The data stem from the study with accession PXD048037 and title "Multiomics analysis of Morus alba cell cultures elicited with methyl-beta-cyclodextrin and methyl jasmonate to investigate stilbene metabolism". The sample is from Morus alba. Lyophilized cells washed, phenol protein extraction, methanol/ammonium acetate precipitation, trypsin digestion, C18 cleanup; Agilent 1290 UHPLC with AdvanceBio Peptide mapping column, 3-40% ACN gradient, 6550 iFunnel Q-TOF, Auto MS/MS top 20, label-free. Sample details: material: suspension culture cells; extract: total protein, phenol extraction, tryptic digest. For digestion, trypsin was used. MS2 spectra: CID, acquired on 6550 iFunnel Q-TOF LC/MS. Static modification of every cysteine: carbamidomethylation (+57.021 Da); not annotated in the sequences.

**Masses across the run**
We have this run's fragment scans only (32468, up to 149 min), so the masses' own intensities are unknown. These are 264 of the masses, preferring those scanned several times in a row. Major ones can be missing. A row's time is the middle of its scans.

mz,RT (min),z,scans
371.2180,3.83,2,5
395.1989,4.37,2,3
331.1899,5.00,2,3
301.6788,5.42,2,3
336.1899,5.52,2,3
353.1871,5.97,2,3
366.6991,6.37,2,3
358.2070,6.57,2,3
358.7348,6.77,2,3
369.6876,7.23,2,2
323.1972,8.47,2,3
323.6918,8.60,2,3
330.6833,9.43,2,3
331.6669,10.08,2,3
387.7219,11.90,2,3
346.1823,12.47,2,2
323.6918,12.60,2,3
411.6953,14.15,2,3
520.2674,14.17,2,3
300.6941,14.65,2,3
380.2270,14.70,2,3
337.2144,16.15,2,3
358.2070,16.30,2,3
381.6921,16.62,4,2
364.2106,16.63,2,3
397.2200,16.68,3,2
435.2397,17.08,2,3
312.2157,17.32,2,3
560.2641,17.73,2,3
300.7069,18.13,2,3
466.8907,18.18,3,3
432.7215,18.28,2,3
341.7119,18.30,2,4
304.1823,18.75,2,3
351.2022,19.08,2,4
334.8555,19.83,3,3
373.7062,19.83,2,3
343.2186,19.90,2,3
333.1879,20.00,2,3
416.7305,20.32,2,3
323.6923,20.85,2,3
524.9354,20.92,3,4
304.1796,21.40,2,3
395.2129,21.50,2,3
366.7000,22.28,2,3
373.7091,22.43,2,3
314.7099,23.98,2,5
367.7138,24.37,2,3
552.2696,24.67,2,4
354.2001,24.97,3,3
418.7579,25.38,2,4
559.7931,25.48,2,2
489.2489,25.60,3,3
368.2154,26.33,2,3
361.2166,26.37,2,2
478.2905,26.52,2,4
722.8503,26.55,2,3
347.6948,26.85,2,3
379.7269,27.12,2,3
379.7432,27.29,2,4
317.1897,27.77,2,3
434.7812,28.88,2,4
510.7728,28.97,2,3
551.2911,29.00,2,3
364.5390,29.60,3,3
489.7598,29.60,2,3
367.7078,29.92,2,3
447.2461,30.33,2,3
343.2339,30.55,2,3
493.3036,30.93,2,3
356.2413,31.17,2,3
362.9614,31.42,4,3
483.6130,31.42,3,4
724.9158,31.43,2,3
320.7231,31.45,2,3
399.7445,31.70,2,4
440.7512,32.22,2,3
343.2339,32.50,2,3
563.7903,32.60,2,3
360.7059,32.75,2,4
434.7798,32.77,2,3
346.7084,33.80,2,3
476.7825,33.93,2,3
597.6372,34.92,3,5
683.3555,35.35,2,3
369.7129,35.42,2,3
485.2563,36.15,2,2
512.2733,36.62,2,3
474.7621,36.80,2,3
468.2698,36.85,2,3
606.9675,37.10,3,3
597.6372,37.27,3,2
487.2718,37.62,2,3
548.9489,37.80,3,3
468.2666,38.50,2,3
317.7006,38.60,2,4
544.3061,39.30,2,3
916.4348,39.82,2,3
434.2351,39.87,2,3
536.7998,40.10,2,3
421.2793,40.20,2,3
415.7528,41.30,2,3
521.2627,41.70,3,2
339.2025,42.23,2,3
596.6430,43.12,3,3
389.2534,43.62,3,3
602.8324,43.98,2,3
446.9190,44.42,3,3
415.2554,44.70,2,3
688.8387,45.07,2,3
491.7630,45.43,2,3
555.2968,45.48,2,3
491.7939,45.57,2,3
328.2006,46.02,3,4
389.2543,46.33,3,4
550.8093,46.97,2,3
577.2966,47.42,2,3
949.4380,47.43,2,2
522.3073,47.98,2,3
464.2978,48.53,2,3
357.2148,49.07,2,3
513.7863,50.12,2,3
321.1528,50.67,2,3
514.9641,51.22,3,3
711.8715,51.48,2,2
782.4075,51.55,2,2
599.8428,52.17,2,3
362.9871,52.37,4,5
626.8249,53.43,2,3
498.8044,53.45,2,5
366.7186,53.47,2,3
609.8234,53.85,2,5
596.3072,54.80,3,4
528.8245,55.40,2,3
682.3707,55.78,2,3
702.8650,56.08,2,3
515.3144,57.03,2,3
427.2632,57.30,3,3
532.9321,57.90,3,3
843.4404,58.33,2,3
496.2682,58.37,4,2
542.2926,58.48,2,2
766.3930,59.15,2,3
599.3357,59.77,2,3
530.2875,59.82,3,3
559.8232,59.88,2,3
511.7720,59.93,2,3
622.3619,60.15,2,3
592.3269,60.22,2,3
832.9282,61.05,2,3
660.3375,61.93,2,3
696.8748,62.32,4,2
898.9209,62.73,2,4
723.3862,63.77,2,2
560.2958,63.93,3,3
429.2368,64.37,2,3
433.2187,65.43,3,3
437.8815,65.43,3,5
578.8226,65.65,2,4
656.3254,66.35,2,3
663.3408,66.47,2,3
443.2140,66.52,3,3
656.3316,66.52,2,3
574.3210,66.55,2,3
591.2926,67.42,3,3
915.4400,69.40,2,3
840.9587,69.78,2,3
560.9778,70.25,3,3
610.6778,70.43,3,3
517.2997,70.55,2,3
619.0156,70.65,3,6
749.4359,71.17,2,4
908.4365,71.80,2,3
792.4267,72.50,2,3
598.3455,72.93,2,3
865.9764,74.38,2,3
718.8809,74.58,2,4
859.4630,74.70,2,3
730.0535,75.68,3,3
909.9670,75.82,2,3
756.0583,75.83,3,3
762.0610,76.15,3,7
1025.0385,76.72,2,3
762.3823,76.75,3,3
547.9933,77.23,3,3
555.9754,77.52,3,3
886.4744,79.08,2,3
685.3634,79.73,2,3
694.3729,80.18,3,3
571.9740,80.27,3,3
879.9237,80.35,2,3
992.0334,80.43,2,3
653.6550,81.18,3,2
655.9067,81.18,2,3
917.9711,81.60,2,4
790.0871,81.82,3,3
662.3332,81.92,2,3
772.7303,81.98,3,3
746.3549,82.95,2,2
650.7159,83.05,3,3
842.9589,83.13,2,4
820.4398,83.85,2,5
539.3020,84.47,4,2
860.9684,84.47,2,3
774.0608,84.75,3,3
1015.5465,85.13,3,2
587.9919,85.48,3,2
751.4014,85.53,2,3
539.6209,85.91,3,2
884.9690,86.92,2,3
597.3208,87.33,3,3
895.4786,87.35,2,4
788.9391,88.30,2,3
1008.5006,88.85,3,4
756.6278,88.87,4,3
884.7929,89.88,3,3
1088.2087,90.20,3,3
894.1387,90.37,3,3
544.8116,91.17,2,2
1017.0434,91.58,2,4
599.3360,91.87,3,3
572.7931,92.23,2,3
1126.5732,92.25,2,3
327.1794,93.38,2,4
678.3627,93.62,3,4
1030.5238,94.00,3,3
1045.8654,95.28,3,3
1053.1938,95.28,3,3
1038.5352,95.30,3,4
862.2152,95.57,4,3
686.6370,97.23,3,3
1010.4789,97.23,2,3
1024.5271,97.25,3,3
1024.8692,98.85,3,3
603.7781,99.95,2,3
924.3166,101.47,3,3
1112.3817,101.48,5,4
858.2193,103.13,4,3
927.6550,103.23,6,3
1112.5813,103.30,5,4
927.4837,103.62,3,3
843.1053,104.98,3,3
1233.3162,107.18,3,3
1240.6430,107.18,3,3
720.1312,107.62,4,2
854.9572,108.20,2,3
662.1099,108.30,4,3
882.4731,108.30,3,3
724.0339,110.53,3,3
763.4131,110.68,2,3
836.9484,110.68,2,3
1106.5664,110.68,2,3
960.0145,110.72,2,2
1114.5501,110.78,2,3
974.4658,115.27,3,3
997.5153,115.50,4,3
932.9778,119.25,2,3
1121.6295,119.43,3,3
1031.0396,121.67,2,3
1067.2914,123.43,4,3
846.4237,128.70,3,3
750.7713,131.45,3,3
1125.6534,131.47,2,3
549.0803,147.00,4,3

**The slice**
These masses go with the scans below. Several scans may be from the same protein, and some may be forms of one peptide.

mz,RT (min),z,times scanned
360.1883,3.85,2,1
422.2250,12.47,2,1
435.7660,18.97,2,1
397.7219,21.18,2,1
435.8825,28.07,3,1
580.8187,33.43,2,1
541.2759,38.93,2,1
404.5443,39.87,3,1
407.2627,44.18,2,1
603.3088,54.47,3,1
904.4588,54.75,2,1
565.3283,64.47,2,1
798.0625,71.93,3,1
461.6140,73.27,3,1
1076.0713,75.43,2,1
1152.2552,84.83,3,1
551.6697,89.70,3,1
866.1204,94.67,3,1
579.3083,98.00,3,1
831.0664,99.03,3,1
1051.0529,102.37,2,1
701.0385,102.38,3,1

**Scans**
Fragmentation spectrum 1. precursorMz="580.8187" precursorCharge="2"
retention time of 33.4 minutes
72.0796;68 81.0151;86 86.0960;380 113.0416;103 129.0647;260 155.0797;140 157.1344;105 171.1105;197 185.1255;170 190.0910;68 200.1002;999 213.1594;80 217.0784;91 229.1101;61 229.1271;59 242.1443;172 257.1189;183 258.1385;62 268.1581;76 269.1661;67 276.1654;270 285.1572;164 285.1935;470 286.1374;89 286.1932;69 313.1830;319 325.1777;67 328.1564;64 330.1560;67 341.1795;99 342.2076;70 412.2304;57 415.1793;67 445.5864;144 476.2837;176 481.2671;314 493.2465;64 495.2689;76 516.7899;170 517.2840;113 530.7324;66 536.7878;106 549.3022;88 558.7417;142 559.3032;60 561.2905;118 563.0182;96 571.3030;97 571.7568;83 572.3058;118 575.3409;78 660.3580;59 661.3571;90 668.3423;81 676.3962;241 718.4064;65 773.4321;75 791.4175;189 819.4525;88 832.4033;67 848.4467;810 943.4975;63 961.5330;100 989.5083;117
Annotation: b3 (200.1002) | y8 (848.4467) | a4 (285.1935) | immonium L/I (86.0960) | b4 (313.1830) | y9++ (481.2671) | y2 (276.1654) | b2 (129.0647) | y6 (676.3962) | internal-LG (171.1105) | y7 (791.4175) | y4 (476.2837) | y10++ (516.7899) | parent-NH3++ (572.3058) | y11-NH3++ (536.7878) | y9 (961.5330) | internal-LGD (286.1374) | y5 (575.3409) | immonium V (72.0796)
Call: AGALGDTVTVTR
Confidence: secure
Protein: Large ribosomal subunit protein eL22 (L484_000548, W9QTY3, Morus notabilis)

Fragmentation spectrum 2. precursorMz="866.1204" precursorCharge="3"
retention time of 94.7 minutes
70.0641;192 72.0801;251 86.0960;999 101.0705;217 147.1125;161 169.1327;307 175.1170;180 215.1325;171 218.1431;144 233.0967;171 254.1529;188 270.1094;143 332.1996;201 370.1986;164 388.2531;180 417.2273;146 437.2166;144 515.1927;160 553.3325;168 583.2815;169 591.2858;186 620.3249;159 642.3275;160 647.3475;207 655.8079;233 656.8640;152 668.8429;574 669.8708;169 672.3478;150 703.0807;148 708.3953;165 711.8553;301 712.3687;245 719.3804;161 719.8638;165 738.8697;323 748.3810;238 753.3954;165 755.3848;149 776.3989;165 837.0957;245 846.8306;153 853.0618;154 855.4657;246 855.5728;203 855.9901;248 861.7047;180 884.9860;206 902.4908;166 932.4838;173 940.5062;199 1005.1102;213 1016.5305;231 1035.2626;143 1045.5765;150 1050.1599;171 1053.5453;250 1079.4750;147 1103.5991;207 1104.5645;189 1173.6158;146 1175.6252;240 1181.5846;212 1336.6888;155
Annotation: immonium L/I (86.0960) | b14-NH3++ (738.8697) | b13++ (711.8553) | immonium V (72.0801) | immonium Q (101.0705) | b11 (1181.5846) | y6 (647.3475) | b21++ (1104.5645) | b11++ (591.2858) | y4 (388.2531) | y9 (932.4838) | b7 (753.3954) | y1 (147.1125) | y10 (1045.5765) | y12 (1173.6158)
Call: ISSLQSHEAVELQAGLDAVMQGLAK as its M+1 isotope
Confidence: uncertain
Protein: Arginine biosynthesis bifunctional protein ArgJ, chloroplastic (L484_014761, W9QLY8, Morus notabilis), if the peptide is right

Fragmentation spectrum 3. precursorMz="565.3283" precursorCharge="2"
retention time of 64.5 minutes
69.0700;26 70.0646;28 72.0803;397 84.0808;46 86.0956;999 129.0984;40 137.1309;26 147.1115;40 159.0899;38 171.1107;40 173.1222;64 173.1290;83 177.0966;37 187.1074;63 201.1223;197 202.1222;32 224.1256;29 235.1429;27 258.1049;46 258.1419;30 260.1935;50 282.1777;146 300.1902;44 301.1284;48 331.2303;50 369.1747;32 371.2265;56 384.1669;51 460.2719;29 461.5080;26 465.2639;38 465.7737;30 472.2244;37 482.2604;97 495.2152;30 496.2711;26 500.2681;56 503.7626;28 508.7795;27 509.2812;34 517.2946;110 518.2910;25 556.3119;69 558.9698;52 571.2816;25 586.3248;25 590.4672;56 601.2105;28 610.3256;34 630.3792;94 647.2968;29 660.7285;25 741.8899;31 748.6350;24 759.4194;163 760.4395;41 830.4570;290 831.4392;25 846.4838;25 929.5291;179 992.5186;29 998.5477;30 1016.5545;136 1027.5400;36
Annotation: immonium L/I (86.0956) | immonium V (72.0803) | y8 (830.4570) | b2 (201.1223) | y9 (929.5291) | y7 (759.4194) | b3-H2O (282.1777) | y10 (1016.5545) | y5 (517.2946) | b5-H2O (482.2604) | y6 (630.3792) | a2 (173.1290) | parent-H2O++ (556.3119) | internal-SV (187.1074) | b4 (371.2265) | b5 (500.2681) | y3 (331.2303) | y2 (260.1935) | internal-GEA (258.1049) | immonium K-NH3 (84.0808) | b3 (300.1902) | y1 (147.1115) | internal-VA (171.1107) | y9++ (465.2639) | internal-SVA (258.1419) | y10-H2O (998.5477) | y4 (460.2719) | y10++ (508.7795)
Call: ISVAELGEALK
Confidence: secure
Protein: Putative calcium-binding protein CML27 (L484_017382, W9R519, Morus notabilis)

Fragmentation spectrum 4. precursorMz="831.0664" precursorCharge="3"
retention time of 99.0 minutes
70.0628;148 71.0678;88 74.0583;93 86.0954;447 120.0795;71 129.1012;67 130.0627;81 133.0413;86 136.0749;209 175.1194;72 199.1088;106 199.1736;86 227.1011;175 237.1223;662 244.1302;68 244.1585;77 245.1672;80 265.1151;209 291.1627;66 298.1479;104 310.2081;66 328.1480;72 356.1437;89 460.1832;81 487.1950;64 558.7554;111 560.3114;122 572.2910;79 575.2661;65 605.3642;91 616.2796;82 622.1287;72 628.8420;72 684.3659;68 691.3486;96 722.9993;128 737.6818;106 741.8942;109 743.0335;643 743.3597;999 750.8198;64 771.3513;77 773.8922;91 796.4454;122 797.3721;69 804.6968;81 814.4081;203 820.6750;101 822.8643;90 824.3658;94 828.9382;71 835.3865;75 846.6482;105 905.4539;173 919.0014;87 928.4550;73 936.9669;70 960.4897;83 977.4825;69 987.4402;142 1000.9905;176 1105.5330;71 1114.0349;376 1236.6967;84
Annotation: a2 (237.1223) | immonium L/I (86.0954) | y20++ (1114.0349) | b2 (265.1151) | immonium Y (136.0749) | y15++ (814.4081) | y18++ (1000.9905) | immonium P (70.0628) | y5 (560.3114) | y6 (691.3486) | immonium T (74.0583) | internal-PEE (356.1437) | y1 (175.1194) | y20-NH3++ (1105.5330)
Call: TYPEEMIQTGISTIDVMNSIAR + a sodium ion in place of a proton (+21.982 Da) (site open)
Confidence: outside chance
Protein: V-type proton ATPase subunit (L484_006060, W9QL95, Morus notabilis), if the peptide is right

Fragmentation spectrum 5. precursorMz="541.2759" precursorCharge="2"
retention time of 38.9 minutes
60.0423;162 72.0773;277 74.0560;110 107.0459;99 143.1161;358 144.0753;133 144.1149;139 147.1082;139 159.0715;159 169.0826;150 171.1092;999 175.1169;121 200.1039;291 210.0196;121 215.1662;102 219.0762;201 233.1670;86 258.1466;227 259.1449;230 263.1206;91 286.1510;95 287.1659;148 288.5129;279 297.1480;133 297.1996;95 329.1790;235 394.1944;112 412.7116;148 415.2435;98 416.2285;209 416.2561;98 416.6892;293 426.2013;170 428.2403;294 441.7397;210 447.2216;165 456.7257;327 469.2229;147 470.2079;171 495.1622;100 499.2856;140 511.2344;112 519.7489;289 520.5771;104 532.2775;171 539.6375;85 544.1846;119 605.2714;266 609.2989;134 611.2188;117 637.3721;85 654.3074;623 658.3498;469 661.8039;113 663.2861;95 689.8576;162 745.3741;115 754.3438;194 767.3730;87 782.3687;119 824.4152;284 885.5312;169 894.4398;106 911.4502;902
Annotation: y8 (911.4502) | y5 (654.3074) | a2 (143.1161) | y7 (824.4152) | b3 (258.1466) | parent-H2O++ (532.2775) | y8-H2O++ (447.2216) | y7++ (412.7116) | y3 (469.2229) | b6 (499.2856) | y1 (175.1169) | y6 (767.3730)
Call: AVSGLANMYR
Confidence: secure
Protein: Alpha-galactosidase (L484_027674, W9S1F6, Morus notabilis)

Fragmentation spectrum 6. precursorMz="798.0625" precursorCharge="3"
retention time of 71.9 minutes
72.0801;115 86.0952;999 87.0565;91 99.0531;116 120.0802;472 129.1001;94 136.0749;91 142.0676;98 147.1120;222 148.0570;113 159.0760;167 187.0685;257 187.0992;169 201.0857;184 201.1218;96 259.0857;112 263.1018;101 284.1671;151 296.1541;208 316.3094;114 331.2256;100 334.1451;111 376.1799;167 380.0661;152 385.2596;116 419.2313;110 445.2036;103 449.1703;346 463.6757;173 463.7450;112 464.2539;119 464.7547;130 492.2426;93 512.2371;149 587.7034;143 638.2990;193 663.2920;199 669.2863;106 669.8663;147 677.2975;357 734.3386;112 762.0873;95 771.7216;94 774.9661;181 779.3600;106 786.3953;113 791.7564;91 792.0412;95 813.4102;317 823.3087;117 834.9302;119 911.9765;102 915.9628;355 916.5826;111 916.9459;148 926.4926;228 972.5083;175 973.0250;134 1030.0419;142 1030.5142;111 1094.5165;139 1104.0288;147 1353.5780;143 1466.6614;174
Annotation: immonium L/I (86.0952) | immonium F (120.0802) | b12++ (677.2975) | y16++ (915.9628) | b4 (449.1703) | y7 (813.4102) | b2 (187.0685) | y8 (926.4926) | y1 (147.1120) | y5-NH3 (638.2990) | internal-AE (201.0857) | y17++ (972.5083) | b13 (1466.6614) | a2 (159.0760) | y2 (284.1671) | y12++ (669.8663) | b12 (1353.5780) | immonium V (72.0801) | y8++ (463.7450) | b3 (334.1451) | internal-FD (263.1018) | internal-IS (201.1218) | parent-H2O+++ (792.0412) | y1-H2O (129.1001) | immonium Y (136.0749)
Call: DAFDLYDVDKNGLISAEELHK
Confidence: secure
Protein: Putative calcium-binding protein CML27 (L484_017382, W9R519, Morus notabilis)

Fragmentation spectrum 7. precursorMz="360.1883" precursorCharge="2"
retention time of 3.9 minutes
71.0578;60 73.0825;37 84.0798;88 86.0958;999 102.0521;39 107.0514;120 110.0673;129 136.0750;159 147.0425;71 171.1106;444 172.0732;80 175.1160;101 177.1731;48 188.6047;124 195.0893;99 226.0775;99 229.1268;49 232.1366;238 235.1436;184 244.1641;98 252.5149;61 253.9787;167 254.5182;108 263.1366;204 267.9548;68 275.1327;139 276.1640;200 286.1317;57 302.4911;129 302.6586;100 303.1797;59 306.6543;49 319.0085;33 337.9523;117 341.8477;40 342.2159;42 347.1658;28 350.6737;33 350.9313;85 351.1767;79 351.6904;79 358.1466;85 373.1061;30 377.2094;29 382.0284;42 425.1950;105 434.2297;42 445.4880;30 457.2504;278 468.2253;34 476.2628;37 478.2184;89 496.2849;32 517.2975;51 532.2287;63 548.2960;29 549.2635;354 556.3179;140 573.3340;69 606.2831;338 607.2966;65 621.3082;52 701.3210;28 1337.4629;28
Annotation: immonium L/I (86.0958) | b2 (171.1106) | y5 (549.2635) | y6 (606.2831) | y2 (276.1640) | y5++ (275.1327) | y1 (175.1160) | parent-H2O++ (351.1767) | y5-NH3 (532.2287) | b3 (286.1317) | y4 (434.2297) | y3 (377.2094)
Call: LGDGTTR
Confidence: secure
Protein: V-type proton ATPase subunit (L484_006060, W9QL95, Morus notabilis)

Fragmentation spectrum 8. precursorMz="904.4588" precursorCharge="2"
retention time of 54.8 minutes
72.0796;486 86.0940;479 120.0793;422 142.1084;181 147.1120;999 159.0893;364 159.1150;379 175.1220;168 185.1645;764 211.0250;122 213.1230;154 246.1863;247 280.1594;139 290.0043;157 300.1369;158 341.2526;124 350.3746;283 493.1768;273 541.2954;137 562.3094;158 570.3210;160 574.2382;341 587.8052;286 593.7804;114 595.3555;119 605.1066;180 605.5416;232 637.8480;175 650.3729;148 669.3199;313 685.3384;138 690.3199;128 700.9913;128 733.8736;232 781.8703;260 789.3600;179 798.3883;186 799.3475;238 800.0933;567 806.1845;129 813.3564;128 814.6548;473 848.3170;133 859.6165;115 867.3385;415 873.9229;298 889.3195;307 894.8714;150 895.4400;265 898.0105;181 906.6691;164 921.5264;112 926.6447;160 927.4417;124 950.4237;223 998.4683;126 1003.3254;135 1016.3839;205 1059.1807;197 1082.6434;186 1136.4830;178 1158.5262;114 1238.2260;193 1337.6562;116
Annotation: y1 (147.1120) | a2 (185.1645) | immonium V (72.0796) | immonium L/I (86.0940) | immonium F (120.0793) | parent-H2O++ (895.4400) | b14++ (781.8703) | y13++ (733.8736) | y14++ (798.3883) | y14-H2O++ (789.3600) | b5 (570.3210) | b6 (685.3384) | b10 (1158.5262) | y8 (921.5264)
Call: VIEDLDSDRDGFISVK
Confidence: secure
Protein: Putative calcium-binding protein CML27 (L484_017382, W9R519, Morus notabilis)

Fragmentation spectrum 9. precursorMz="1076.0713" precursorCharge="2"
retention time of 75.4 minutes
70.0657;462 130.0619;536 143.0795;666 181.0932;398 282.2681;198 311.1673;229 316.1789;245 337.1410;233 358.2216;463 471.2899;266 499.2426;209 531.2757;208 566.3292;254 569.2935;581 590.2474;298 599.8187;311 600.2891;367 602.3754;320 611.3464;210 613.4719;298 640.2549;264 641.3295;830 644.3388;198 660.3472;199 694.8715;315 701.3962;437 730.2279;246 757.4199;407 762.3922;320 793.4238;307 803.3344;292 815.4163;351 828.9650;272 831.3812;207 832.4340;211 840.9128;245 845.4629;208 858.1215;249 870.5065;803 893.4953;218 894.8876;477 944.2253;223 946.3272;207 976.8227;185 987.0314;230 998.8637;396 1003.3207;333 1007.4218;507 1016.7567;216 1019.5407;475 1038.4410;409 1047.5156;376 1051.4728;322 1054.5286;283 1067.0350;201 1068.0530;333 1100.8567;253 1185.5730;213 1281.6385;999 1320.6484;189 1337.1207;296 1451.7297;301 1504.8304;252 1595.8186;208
Annotation: y11 (1281.6385) | y11++ (641.3295) | b9 (870.5065) | y19++ (1019.5407) | immonium P (70.0657) | b8 (757.4199) | y9 (1047.5156) | y13 (1451.7297) | b4 (471.2899) | b15 (1504.8304) | y16++ (840.9128) | b6-H2O (611.3464)
Call: IPLFSAAGLPHSEIAAQICR
Confidence: probable
Protein: V-type proton ATPase subunit (L484_006060, W9QL95, Morus notabilis)

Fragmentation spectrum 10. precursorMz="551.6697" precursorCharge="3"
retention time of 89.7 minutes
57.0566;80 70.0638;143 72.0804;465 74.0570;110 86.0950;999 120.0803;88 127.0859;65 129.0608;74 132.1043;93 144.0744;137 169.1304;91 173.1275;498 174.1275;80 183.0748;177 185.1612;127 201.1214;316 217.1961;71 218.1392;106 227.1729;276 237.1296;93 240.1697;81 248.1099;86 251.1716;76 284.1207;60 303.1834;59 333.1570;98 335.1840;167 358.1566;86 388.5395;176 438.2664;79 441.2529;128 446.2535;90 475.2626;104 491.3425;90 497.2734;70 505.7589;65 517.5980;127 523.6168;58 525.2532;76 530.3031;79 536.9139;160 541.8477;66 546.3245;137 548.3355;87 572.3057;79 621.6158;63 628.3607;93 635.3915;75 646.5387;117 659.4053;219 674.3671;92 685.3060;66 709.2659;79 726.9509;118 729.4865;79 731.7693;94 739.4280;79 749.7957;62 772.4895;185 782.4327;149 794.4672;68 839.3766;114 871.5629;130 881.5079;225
Annotation: immonium L/I (86.0950) | a2 (173.1275) | immonium V (72.0804) | b2 (201.1214) | internal-IL (227.1729) | b10 (881.5079) | y5 (659.4053) | y6 (772.4895) | b9 (782.4327) | immonium P (70.0638) | y4 (546.3245) | y7 (871.5629) | y14++ (726.9509) | b7 (572.3057) | b6-H2O (497.2734)
Call: TVSGVAGPLVILEKVK[+43.0058]
Confidence: outside chance
Close rivals: TVSGVAGPLVILEK[+43.0058]VK [outside chance]
Protein: V-type proton ATPase subunit (L484_006060, W9QL95, Morus notabilis), if the peptide is right

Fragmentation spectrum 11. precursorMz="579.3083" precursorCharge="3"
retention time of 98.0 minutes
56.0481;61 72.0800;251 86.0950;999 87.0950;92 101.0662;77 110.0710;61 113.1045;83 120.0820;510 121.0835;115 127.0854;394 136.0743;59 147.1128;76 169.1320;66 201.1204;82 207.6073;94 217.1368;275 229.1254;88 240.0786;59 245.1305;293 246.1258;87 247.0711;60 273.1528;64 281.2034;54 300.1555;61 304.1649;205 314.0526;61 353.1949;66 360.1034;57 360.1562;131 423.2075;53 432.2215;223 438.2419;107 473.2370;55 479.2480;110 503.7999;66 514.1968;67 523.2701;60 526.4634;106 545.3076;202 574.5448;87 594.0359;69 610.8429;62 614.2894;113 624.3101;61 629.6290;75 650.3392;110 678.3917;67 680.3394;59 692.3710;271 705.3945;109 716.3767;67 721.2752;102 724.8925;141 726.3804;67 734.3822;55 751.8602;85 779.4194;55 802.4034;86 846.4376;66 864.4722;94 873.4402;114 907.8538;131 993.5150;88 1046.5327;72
Annotation: immonium L/I (86.0950) | immonium F (120.0820) | b2 (245.1305) | a2 (217.1368) | y5 (692.3710) | y3 (432.2215) | y2 (304.1649) | y4 (545.3076) | b3 (360.1562) | immonium F iso1 (121.0835) | b8 (873.4402) | y3-H2O++ (207.6073) | b7-H2O (726.3804) | y6-NH3 (846.4376) | y4++ (273.1528) | internal-DIA (300.1555) | b4 (473.2370)
Call: IMDIASLEK[+43.0058]FLQER
Confidence: probable
Protein: Large ribosomal subunit protein eL22 (L484_000548, W9QTY3, Morus notabilis)

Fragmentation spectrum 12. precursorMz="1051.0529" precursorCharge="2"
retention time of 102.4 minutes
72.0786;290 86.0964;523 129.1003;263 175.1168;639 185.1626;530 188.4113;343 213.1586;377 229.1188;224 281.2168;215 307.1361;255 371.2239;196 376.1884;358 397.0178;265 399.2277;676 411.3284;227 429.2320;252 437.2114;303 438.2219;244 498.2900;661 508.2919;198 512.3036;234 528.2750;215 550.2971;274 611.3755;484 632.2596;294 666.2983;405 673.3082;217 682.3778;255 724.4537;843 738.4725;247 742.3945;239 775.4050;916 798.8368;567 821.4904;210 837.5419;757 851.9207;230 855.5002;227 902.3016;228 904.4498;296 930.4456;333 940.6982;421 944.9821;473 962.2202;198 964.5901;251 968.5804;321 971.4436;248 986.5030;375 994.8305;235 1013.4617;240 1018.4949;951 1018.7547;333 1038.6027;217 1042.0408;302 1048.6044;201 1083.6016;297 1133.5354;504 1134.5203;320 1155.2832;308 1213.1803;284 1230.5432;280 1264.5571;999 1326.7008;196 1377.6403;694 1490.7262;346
Annotation: y11 (1264.5571) | y9 (1018.4949) | y6 (775.4050) | b7 (724.4537) | b8 (837.5419) | y12 (1377.6403) | b5 (498.2900) | y1 (175.1168) | a2 (185.1626) | immonium L/I (86.0964) | b6 (611.3755) | y17++ (944.9821) | b2 (213.1586) | y13 (1490.7262) | b9 (968.5804) | y3 (437.2114) | parent-H2O++ (1042.0408) | b10 (1083.6016) | y7 (904.4498) | immonium V (72.0786) | y4 (550.2971) | internal-DI (229.1188) | b13 (1326.7008)
Call: VLLGDILLMDGGEPQLFDR
Confidence: secure
Protein: Arginine biosynthesis bifunctional protein ArgJ, chloroplastic (L484_014761, W9QLY8, Morus notabilis)

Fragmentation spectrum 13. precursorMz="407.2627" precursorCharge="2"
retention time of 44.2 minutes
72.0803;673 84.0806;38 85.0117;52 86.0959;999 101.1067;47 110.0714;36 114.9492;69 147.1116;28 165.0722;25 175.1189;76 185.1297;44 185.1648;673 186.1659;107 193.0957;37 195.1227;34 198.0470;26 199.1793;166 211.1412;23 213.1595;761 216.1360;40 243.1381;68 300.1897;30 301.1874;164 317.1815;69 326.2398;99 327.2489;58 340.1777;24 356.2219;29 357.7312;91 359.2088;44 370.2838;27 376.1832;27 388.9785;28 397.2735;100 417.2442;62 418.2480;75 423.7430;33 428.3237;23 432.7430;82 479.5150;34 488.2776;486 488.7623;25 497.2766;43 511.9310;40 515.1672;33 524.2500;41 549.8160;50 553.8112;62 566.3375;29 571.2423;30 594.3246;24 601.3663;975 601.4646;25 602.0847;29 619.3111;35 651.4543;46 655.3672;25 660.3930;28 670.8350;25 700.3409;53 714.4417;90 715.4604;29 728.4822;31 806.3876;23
Annotation: immonium L/I (86.0959) | y5 (601.3663) | b2 (213.1595) | immonium V (72.0803) | a2 (185.1648) | y4 (488.2776) | y5++ (301.1874) | a2 iso1 (186.1659) | b4 (397.2735) | b3 (326.2398) | y6++ (357.7312) | y6 (714.4417) | y1 (175.1189) | y3 (417.2442) | internal-IA (185.1297)
Call: VLIAIER
Confidence: probable
Protein: Band 7 domain-containing protein (L484_026416, W9QNV7, Morus notabilis)

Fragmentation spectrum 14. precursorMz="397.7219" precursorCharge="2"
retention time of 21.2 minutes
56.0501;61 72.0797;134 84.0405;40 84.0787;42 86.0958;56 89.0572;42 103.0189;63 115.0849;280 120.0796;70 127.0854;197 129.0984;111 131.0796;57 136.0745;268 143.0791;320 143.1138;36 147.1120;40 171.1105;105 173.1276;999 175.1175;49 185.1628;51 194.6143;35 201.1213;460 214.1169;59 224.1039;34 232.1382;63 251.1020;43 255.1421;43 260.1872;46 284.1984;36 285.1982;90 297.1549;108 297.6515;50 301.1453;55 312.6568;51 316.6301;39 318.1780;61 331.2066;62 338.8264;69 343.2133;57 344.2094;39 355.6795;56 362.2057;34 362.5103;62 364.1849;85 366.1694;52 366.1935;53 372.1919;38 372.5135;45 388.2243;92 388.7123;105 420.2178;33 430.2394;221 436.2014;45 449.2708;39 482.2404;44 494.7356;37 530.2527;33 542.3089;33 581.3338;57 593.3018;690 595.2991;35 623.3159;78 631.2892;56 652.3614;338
Annotation: y6 (652.3614) | b2 (143.0791) | a2 (115.0849) | immonium Y (136.0745) | parent-H2O++ (388.7123) | y6-NH3++ (318.1780) | b3 (214.1169) | y5 (581.3338) | immonium L/I (86.0958) | b4 (301.1453) | y1 (147.1120) | b5 (372.1919) | y7++ (362.2057)
Call: AAASAYLK
Confidence: probable
Protein: Arginine biosynthesis bifunctional protein ArgJ, chloroplastic (L484_014761, W9QLY8, Morus notabilis)

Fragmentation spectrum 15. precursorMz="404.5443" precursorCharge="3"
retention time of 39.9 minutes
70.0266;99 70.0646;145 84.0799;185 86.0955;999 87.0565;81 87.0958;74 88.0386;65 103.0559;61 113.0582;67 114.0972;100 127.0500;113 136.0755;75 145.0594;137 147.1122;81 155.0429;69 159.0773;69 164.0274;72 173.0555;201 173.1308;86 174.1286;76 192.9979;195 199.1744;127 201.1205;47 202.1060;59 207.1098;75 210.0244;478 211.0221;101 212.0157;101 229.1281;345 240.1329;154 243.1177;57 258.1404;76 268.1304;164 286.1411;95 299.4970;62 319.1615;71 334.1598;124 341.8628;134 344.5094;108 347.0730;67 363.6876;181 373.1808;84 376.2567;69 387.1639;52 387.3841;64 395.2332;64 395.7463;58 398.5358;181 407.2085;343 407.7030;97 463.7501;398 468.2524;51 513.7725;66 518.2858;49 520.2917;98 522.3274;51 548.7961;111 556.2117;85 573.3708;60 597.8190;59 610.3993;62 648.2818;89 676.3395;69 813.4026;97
Compared with scan 6, this peptide measures about 1180.55 Da lighter. Shared peaks include that scan's y1, y7 and y8++.
Annotation: immonium L/I (86.0955) | y8++ (463.7501) | y7++ (407.2085) | b2 (173.0555) | immonium K-NH3 (84.0799) | y6++ (363.6876) | b3-H2O (268.1304) | a2 (145.0594) | y10++ (548.7961) | y9++ (520.2917) | y7 (813.4026) | b3 (286.1411) | y1 (147.1122) | a3 (258.1404) | internal-SA (159.0773) | b2-H2O (155.0429) | a1 (88.0386)
Call: N[+0.9840]GLISAEELHK
Confidence: probable
Protein: Putative calcium-binding protein CML27 (L484_017382, W9R519, Morus notabilis)

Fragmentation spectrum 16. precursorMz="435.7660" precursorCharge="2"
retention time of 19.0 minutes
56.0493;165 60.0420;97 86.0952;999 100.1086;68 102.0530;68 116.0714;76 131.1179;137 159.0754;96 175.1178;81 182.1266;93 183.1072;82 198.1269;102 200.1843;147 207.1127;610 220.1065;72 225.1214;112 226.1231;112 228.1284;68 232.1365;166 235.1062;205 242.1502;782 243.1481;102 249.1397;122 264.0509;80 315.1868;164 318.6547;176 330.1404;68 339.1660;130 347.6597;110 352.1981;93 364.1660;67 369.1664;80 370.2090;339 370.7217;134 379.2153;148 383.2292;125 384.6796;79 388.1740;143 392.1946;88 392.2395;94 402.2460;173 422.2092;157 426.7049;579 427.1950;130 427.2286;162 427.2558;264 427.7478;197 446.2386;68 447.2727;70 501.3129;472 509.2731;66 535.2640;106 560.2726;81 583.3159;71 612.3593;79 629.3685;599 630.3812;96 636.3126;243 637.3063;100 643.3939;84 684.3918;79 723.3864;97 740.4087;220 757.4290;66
Annotation: immonium L/I (86.0952) | b2 (242.1502) | y6 (629.3685) | y5 (501.3129) | b3 (370.2090) | parent-NH3++ (427.2558) | y7-NH3 (740.4087) | y4 (402.2460) | y2 (232.1365) | y6++ (315.1868) | internal-QQVA (427.2286) | y7++ (379.2153) | b2-NH3 (225.1214) | b3-H2O (352.1981) | y1 (175.1178) | y7 (757.4290)
Call: IQQVAVGR
Confidence: probable
Protein: UDP-glucose 4-epimerase (L484_010554, W9SZ80, Morus notabilis)

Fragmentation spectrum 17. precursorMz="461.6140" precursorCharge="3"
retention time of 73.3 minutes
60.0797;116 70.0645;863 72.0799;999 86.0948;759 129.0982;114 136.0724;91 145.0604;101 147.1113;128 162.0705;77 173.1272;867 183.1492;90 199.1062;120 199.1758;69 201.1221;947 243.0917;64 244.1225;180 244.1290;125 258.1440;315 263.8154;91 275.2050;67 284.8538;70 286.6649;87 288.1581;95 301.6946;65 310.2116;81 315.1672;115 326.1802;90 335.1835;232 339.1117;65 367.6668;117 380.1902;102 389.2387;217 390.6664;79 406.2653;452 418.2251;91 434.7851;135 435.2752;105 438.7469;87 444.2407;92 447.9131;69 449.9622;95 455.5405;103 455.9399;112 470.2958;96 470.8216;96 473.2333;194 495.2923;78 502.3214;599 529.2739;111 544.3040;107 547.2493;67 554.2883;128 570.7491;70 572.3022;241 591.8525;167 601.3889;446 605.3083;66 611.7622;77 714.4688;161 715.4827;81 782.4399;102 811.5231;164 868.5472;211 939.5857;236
Annotation: immonium V (72.0799) | b2 (201.1221) | a2 (173.1272) | immonium P (70.0645) | immonium L/I (86.0948) | y4 (502.3214) | y7++ (406.2653) | y5 (601.3889) | y2-H2O (258.1440) | b7 (572.3022) | y9 (939.5857) | y3 (389.2387) | y8 (868.5472) | y12++ (591.8525) | y7 (811.5231) | y6 (714.4688) | y8++ (434.7851) | y1 (147.1113) | b7-H2O (554.2883) | internal-VSG (244.1290) | internal-SGVA (315.1672) | parent-NH3+++ (455.9399) | a7 (544.3040) | b9 (782.4399) | internal-SG (145.0604) | y9++ (470.2958) | b3 (288.1581) | b5 (444.2407) | internal-PLV (310.2116)
Call: TVSGVAGPLVILEK
Confidence: secure
Protein: V-type proton ATPase subunit (L484_006060, W9QL95, Morus notabilis)

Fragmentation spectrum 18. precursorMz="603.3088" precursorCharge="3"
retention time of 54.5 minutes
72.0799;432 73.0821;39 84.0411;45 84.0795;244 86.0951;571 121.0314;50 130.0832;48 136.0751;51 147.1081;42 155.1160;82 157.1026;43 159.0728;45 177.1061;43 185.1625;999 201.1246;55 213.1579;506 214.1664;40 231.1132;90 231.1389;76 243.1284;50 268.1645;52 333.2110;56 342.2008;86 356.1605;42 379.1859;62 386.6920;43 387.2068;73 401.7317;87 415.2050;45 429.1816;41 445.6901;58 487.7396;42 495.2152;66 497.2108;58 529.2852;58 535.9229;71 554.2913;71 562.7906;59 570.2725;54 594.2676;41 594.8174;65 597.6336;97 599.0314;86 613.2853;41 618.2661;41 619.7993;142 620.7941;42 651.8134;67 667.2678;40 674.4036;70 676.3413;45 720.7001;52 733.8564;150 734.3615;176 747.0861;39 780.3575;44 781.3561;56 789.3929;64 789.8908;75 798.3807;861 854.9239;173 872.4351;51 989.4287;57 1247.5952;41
Annotation: a2 (185.1625) | y14++ (798.3807) | immonium L/I (86.0951) | b2 (213.1579) | immonium V (72.0799) | immonium K-NH3 (84.0795) | y13++ iso1 (734.3615) | y15++ (854.9239) | y13++ (733.8564) | y11++ (619.7993) | parent-NH3+++ (597.6336) | b3 (342.2008) | y3 (333.2110) | y1-NH3 (130.0832) | y12++ (676.3413) | immonium V iso1 (73.0821)
Call: VIEDLDSDRDGFISVK
Confidence: probable
Protein: Putative calcium-binding protein CML27 (L484_017382, W9R519, Morus notabilis)

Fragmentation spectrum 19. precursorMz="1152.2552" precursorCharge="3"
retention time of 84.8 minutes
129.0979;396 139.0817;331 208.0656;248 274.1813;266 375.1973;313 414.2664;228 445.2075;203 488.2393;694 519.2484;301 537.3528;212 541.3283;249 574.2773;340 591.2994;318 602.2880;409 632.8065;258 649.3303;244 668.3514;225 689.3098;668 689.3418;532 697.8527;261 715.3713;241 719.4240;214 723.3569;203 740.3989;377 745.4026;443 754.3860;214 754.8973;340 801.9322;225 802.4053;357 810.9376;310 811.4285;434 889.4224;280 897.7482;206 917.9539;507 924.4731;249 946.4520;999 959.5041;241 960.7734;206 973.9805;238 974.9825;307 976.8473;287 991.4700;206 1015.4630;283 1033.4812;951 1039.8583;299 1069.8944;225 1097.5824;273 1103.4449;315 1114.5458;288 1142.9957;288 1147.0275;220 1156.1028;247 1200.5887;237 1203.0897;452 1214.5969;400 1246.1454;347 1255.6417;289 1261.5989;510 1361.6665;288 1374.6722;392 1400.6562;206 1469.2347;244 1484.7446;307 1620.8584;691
Annotation: y9 (946.4520) | y10 (1033.4812) | y4 (488.2393) | b16 (1620.8584) | internal-PEAYLD (689.3098) | b14-NH3++ (689.3418) | y12 (1261.5989) | y17++ (917.9539) | b15-H2O++ (745.4026) | y5 (602.2880) | y13 (1374.6722) | y7 (802.4053) | b24-H2O++ (1246.1454) | b3 (375.1973) | b16++ (810.9376) | b5 (519.2484) | b27-H2O++ (1361.6665) | y32+++ (1114.5458) | y10-H2O (1015.4630) | y8 (889.4224) | b21++ (1097.5824) | b14++ (697.8527) | b13++ (649.3303) | b19++ (959.5041) | y6 (715.3713) | b12 (1200.5887) | b16-H2O++ (801.9322) | b15++ (754.3860)
Call: IFNGSGKPIDNGPPILPEAYLDISGSSINPSER
Confidence: secure
Protein: V-type proton ATPase subunit (L484_006060, W9QL95, Morus notabilis)

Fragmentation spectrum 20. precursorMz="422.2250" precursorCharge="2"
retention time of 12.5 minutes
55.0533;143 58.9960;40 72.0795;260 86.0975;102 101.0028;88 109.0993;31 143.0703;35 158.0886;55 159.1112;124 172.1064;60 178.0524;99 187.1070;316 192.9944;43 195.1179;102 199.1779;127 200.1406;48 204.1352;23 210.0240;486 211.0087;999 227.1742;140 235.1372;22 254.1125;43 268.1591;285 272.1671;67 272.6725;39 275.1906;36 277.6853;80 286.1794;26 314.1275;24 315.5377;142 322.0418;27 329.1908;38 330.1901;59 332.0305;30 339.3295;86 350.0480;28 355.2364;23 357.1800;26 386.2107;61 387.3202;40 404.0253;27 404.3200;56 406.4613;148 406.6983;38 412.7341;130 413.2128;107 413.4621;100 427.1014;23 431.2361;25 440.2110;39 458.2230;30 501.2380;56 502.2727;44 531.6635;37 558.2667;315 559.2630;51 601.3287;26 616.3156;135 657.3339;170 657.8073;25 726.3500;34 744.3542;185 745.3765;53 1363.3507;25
Annotation: b2 (187.1070) | y6 (558.2667) | immonium V (72.0795) | y8 (744.3542) | y7 (657.3339) | a2 (159.1112) | parent-H2O++ (413.2128) | y4 (386.2107) | y5 (501.2380) | b5-H2O (440.2110) | y3 (329.1908) | y8-H2O (726.3500) | b5 (458.2230) | b3 (286.1794)
Call: VSVGDGPGR
Confidence: probable
Protein: Arginine biosynthesis bifunctional protein ArgJ, chloroplastic (L484_014761, W9QLY8, Morus notabilis)

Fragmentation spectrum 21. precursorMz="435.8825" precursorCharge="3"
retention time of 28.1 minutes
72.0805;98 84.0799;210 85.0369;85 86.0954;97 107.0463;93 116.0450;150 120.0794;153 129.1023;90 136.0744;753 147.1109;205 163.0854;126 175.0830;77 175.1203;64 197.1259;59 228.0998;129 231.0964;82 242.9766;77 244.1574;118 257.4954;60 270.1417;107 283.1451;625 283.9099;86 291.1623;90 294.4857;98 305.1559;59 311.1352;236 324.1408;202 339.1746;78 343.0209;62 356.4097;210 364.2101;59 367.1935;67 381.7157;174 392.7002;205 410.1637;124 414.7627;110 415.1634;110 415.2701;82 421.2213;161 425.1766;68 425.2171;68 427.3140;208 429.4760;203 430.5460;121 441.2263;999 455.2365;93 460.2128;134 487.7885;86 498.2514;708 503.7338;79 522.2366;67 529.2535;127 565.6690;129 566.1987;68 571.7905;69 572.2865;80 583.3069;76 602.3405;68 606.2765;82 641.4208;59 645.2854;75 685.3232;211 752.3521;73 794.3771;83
Annotation: y9++ (441.2263) | immonium Y (136.0744) | y10++ (498.2514) | a2 (283.1451) | b2 (311.1352) | y7 (685.3232) | immonium K-NH3 (84.0799) | y1 (147.1109) | y8++ (392.7002) | immonium F (120.0794) | immonium V (72.0805) | y9+++ (294.4857) | y3 (291.1623) | y1-H2O (129.1023) | y11++ (571.7905) | b3 (425.1766) | b4 (522.2366) | internal-PV (197.1259)
Call: YFNPVGAHESGK
Confidence: probable
Protein: UDP-glucose 4-epimerase (L484_010554, W9SZ80, Morus notabilis)

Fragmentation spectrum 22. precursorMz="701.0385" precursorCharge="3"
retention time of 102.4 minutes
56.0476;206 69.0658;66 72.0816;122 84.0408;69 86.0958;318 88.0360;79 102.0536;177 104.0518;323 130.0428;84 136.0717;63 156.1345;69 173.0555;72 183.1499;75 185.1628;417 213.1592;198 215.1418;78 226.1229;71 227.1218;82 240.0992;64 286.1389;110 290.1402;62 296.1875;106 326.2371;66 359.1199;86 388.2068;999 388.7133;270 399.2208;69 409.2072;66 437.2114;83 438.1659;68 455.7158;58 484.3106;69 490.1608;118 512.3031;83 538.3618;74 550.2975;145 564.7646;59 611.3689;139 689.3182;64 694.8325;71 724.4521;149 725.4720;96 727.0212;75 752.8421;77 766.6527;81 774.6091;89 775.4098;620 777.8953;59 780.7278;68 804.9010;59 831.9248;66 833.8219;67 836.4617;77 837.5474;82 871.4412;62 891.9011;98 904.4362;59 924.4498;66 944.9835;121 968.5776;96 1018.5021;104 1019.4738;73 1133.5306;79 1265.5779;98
Same neutral mass as scan 12, in a different charge state and at about the same time. Recurring here: scan 12's b8, b9, y3, y4, y6, y7, y9 and y17++.
Annotation: y6++ (388.2068) | y6 (775.4098) | a2 (185.1628) | immonium M (104.0518) | immonium L/I (86.0958) | b2 (213.1592) | immonium E (102.0536) | b7 (724.4521) | y4 (550.2975) | b6 (611.3689) | immonium V (72.0816) | y17++ (944.9835) | internal-LGD (286.1389) | y9 (1018.5021) | b9 (968.5776) | internal-DGGE (359.1199) | y3 (437.2114) | b8 (837.5474) | y10 (1133.5306) | internal-GD (173.0555) | internal-LLGD (399.2208) | y12++ (689.3182) | y2 (290.1402) | y7 (904.4362)
Call: VLLGDILLMDGGEPQLFDR
Confidence: secure
Protein: Arginine biosynthesis bifunctional protein ArgJ, chloroplastic (L484_014761, W9QLY8, Morus notabilis)

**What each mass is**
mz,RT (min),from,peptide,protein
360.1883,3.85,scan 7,LGDGTTR,V-type proton ATPase subunit (W9QL95)
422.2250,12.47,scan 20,VSVGDGPGR,"Arginine biosynthesis bifunctional protein ArgJ, chloroplastic (W9QLY8)"
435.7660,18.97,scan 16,IQQVAVGR,UDP-glucose 4-epimerase (W9SZ80)
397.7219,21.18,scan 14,AAASAYLK,"Arginine biosynthesis bifunctional protein ArgJ, chloroplastic (W9QLY8)"
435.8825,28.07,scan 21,YFNPVGAHESGK,UDP-glucose 4-epimerase (W9SZ80)
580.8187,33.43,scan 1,AGALGDTVTVTR,Large ribosomal subunit protein eL22 (W9QTY3)
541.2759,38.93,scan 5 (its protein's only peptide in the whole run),AVSGLANMYR,Alpha-galactosidase (W9S1F6) (rests on one peptide)
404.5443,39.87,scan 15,N[+0.9840]GLISAEELHK,Putative calcium-binding protein CML27 (W9R519)
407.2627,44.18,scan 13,VLIAIER,Band 7 domain-containing protein (W9QNV7)
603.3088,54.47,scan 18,VIEDLDSDRDGFISVK,Putative calcium-binding protein CML27 (W9R519)
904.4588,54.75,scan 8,VIEDLDSDRDGFISVK,Putative calcium-binding protein CML27 (W9R519)
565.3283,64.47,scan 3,ISVAELGEALK,Putative calcium-binding protein CML27 (W9R519)
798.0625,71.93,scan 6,DAFDLYDVDKNGLISAEELHK,Putative calcium-binding protein CML27 (W9R519)
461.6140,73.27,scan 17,TVSGVAGPLVILEK,V-type proton ATPase subunit (W9QL95)
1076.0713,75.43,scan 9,IPLFSAAGLPHSEIAAQICR,V-type proton ATPase subunit (W9QL95)
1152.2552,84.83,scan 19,IFNGSGKPIDNGPPILPEAYLDISGSSINPSER,V-type proton ATPase subunit (W9QL95)
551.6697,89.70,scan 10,TVSGVAGPLVILEKVK[+43.0058] (only a guess),"V-type proton ATPase subunit (W9QL95), if the peptide is right"
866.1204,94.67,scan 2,ISSLQSHEAVELQAGLDAVMQGLAK as its M+1 isotope (uncertain),"Arginine biosynthesis bifunctional protein ArgJ, chloroplastic (W9QLY8), if the peptide is right"
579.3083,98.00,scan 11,IMDIASLEK[+43.0058]FLQER,Large ribosomal subunit protein eL22 (W9QTY3)
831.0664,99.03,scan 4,TYPEEMIQTGISTIDVMNSIAR + a sodium ion in place of a proton (+21.982 Da) (site open) (only a guess),"V-type proton ATPase subunit (W9QL95), if the peptide is right"
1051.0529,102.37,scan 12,VLLGDILLMDGGEPQLFDR,"Arginine biosynthesis bifunctional protein ArgJ, chloroplastic (W9QLY8)"
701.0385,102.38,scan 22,VLLGDILLMDGGEPQLFDR,"Arginine biosynthesis bifunctional protein ArgJ, chloroplastic (W9QLY8)"

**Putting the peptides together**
- Scans 1 and 11: 2 peptides of Large ribosomal subunit protein eL22 (L484_000548, W9QTY3, Morus notabilis). These scans cover residues 30-43 and 50-61 of its 124 residues.
- Scans 3, 6, 8, 15 and 18: 4 peptides of Putative calcium-binding protein CML27 (L484_017382, W9R519, Morus notabilis). These scans cover residues 40-50, 64-79 and 99-119 of its 170 residues.
- Scans 7, 9, 17 and 19: 4 peptides of V-type proton ATPase subunit (L484_006060, W9QL95, Morus notabilis). These scans cover residues 101-114, 128-134, 183-215 and 241-260 of its 563 residues. Scans 4 and 10 may belong here too.
- Scans 12, 14, 20 and 22: 3 peptides of Arginine biosynthesis bifunctional protein ArgJ, chloroplastic (L484_014761, W9QLY8, Morus notabilis). These scans cover residues 314-340 and 353-361 of its 382 residues. Scan 2 may belong here too.
- Scans 16 and 21: 2 peptides of UDP-glucose 4-epimerase (L484_010554, W9SZ80, Morus notabilis). These scans cover residues 185-196 and 212-219 of its 350 residues.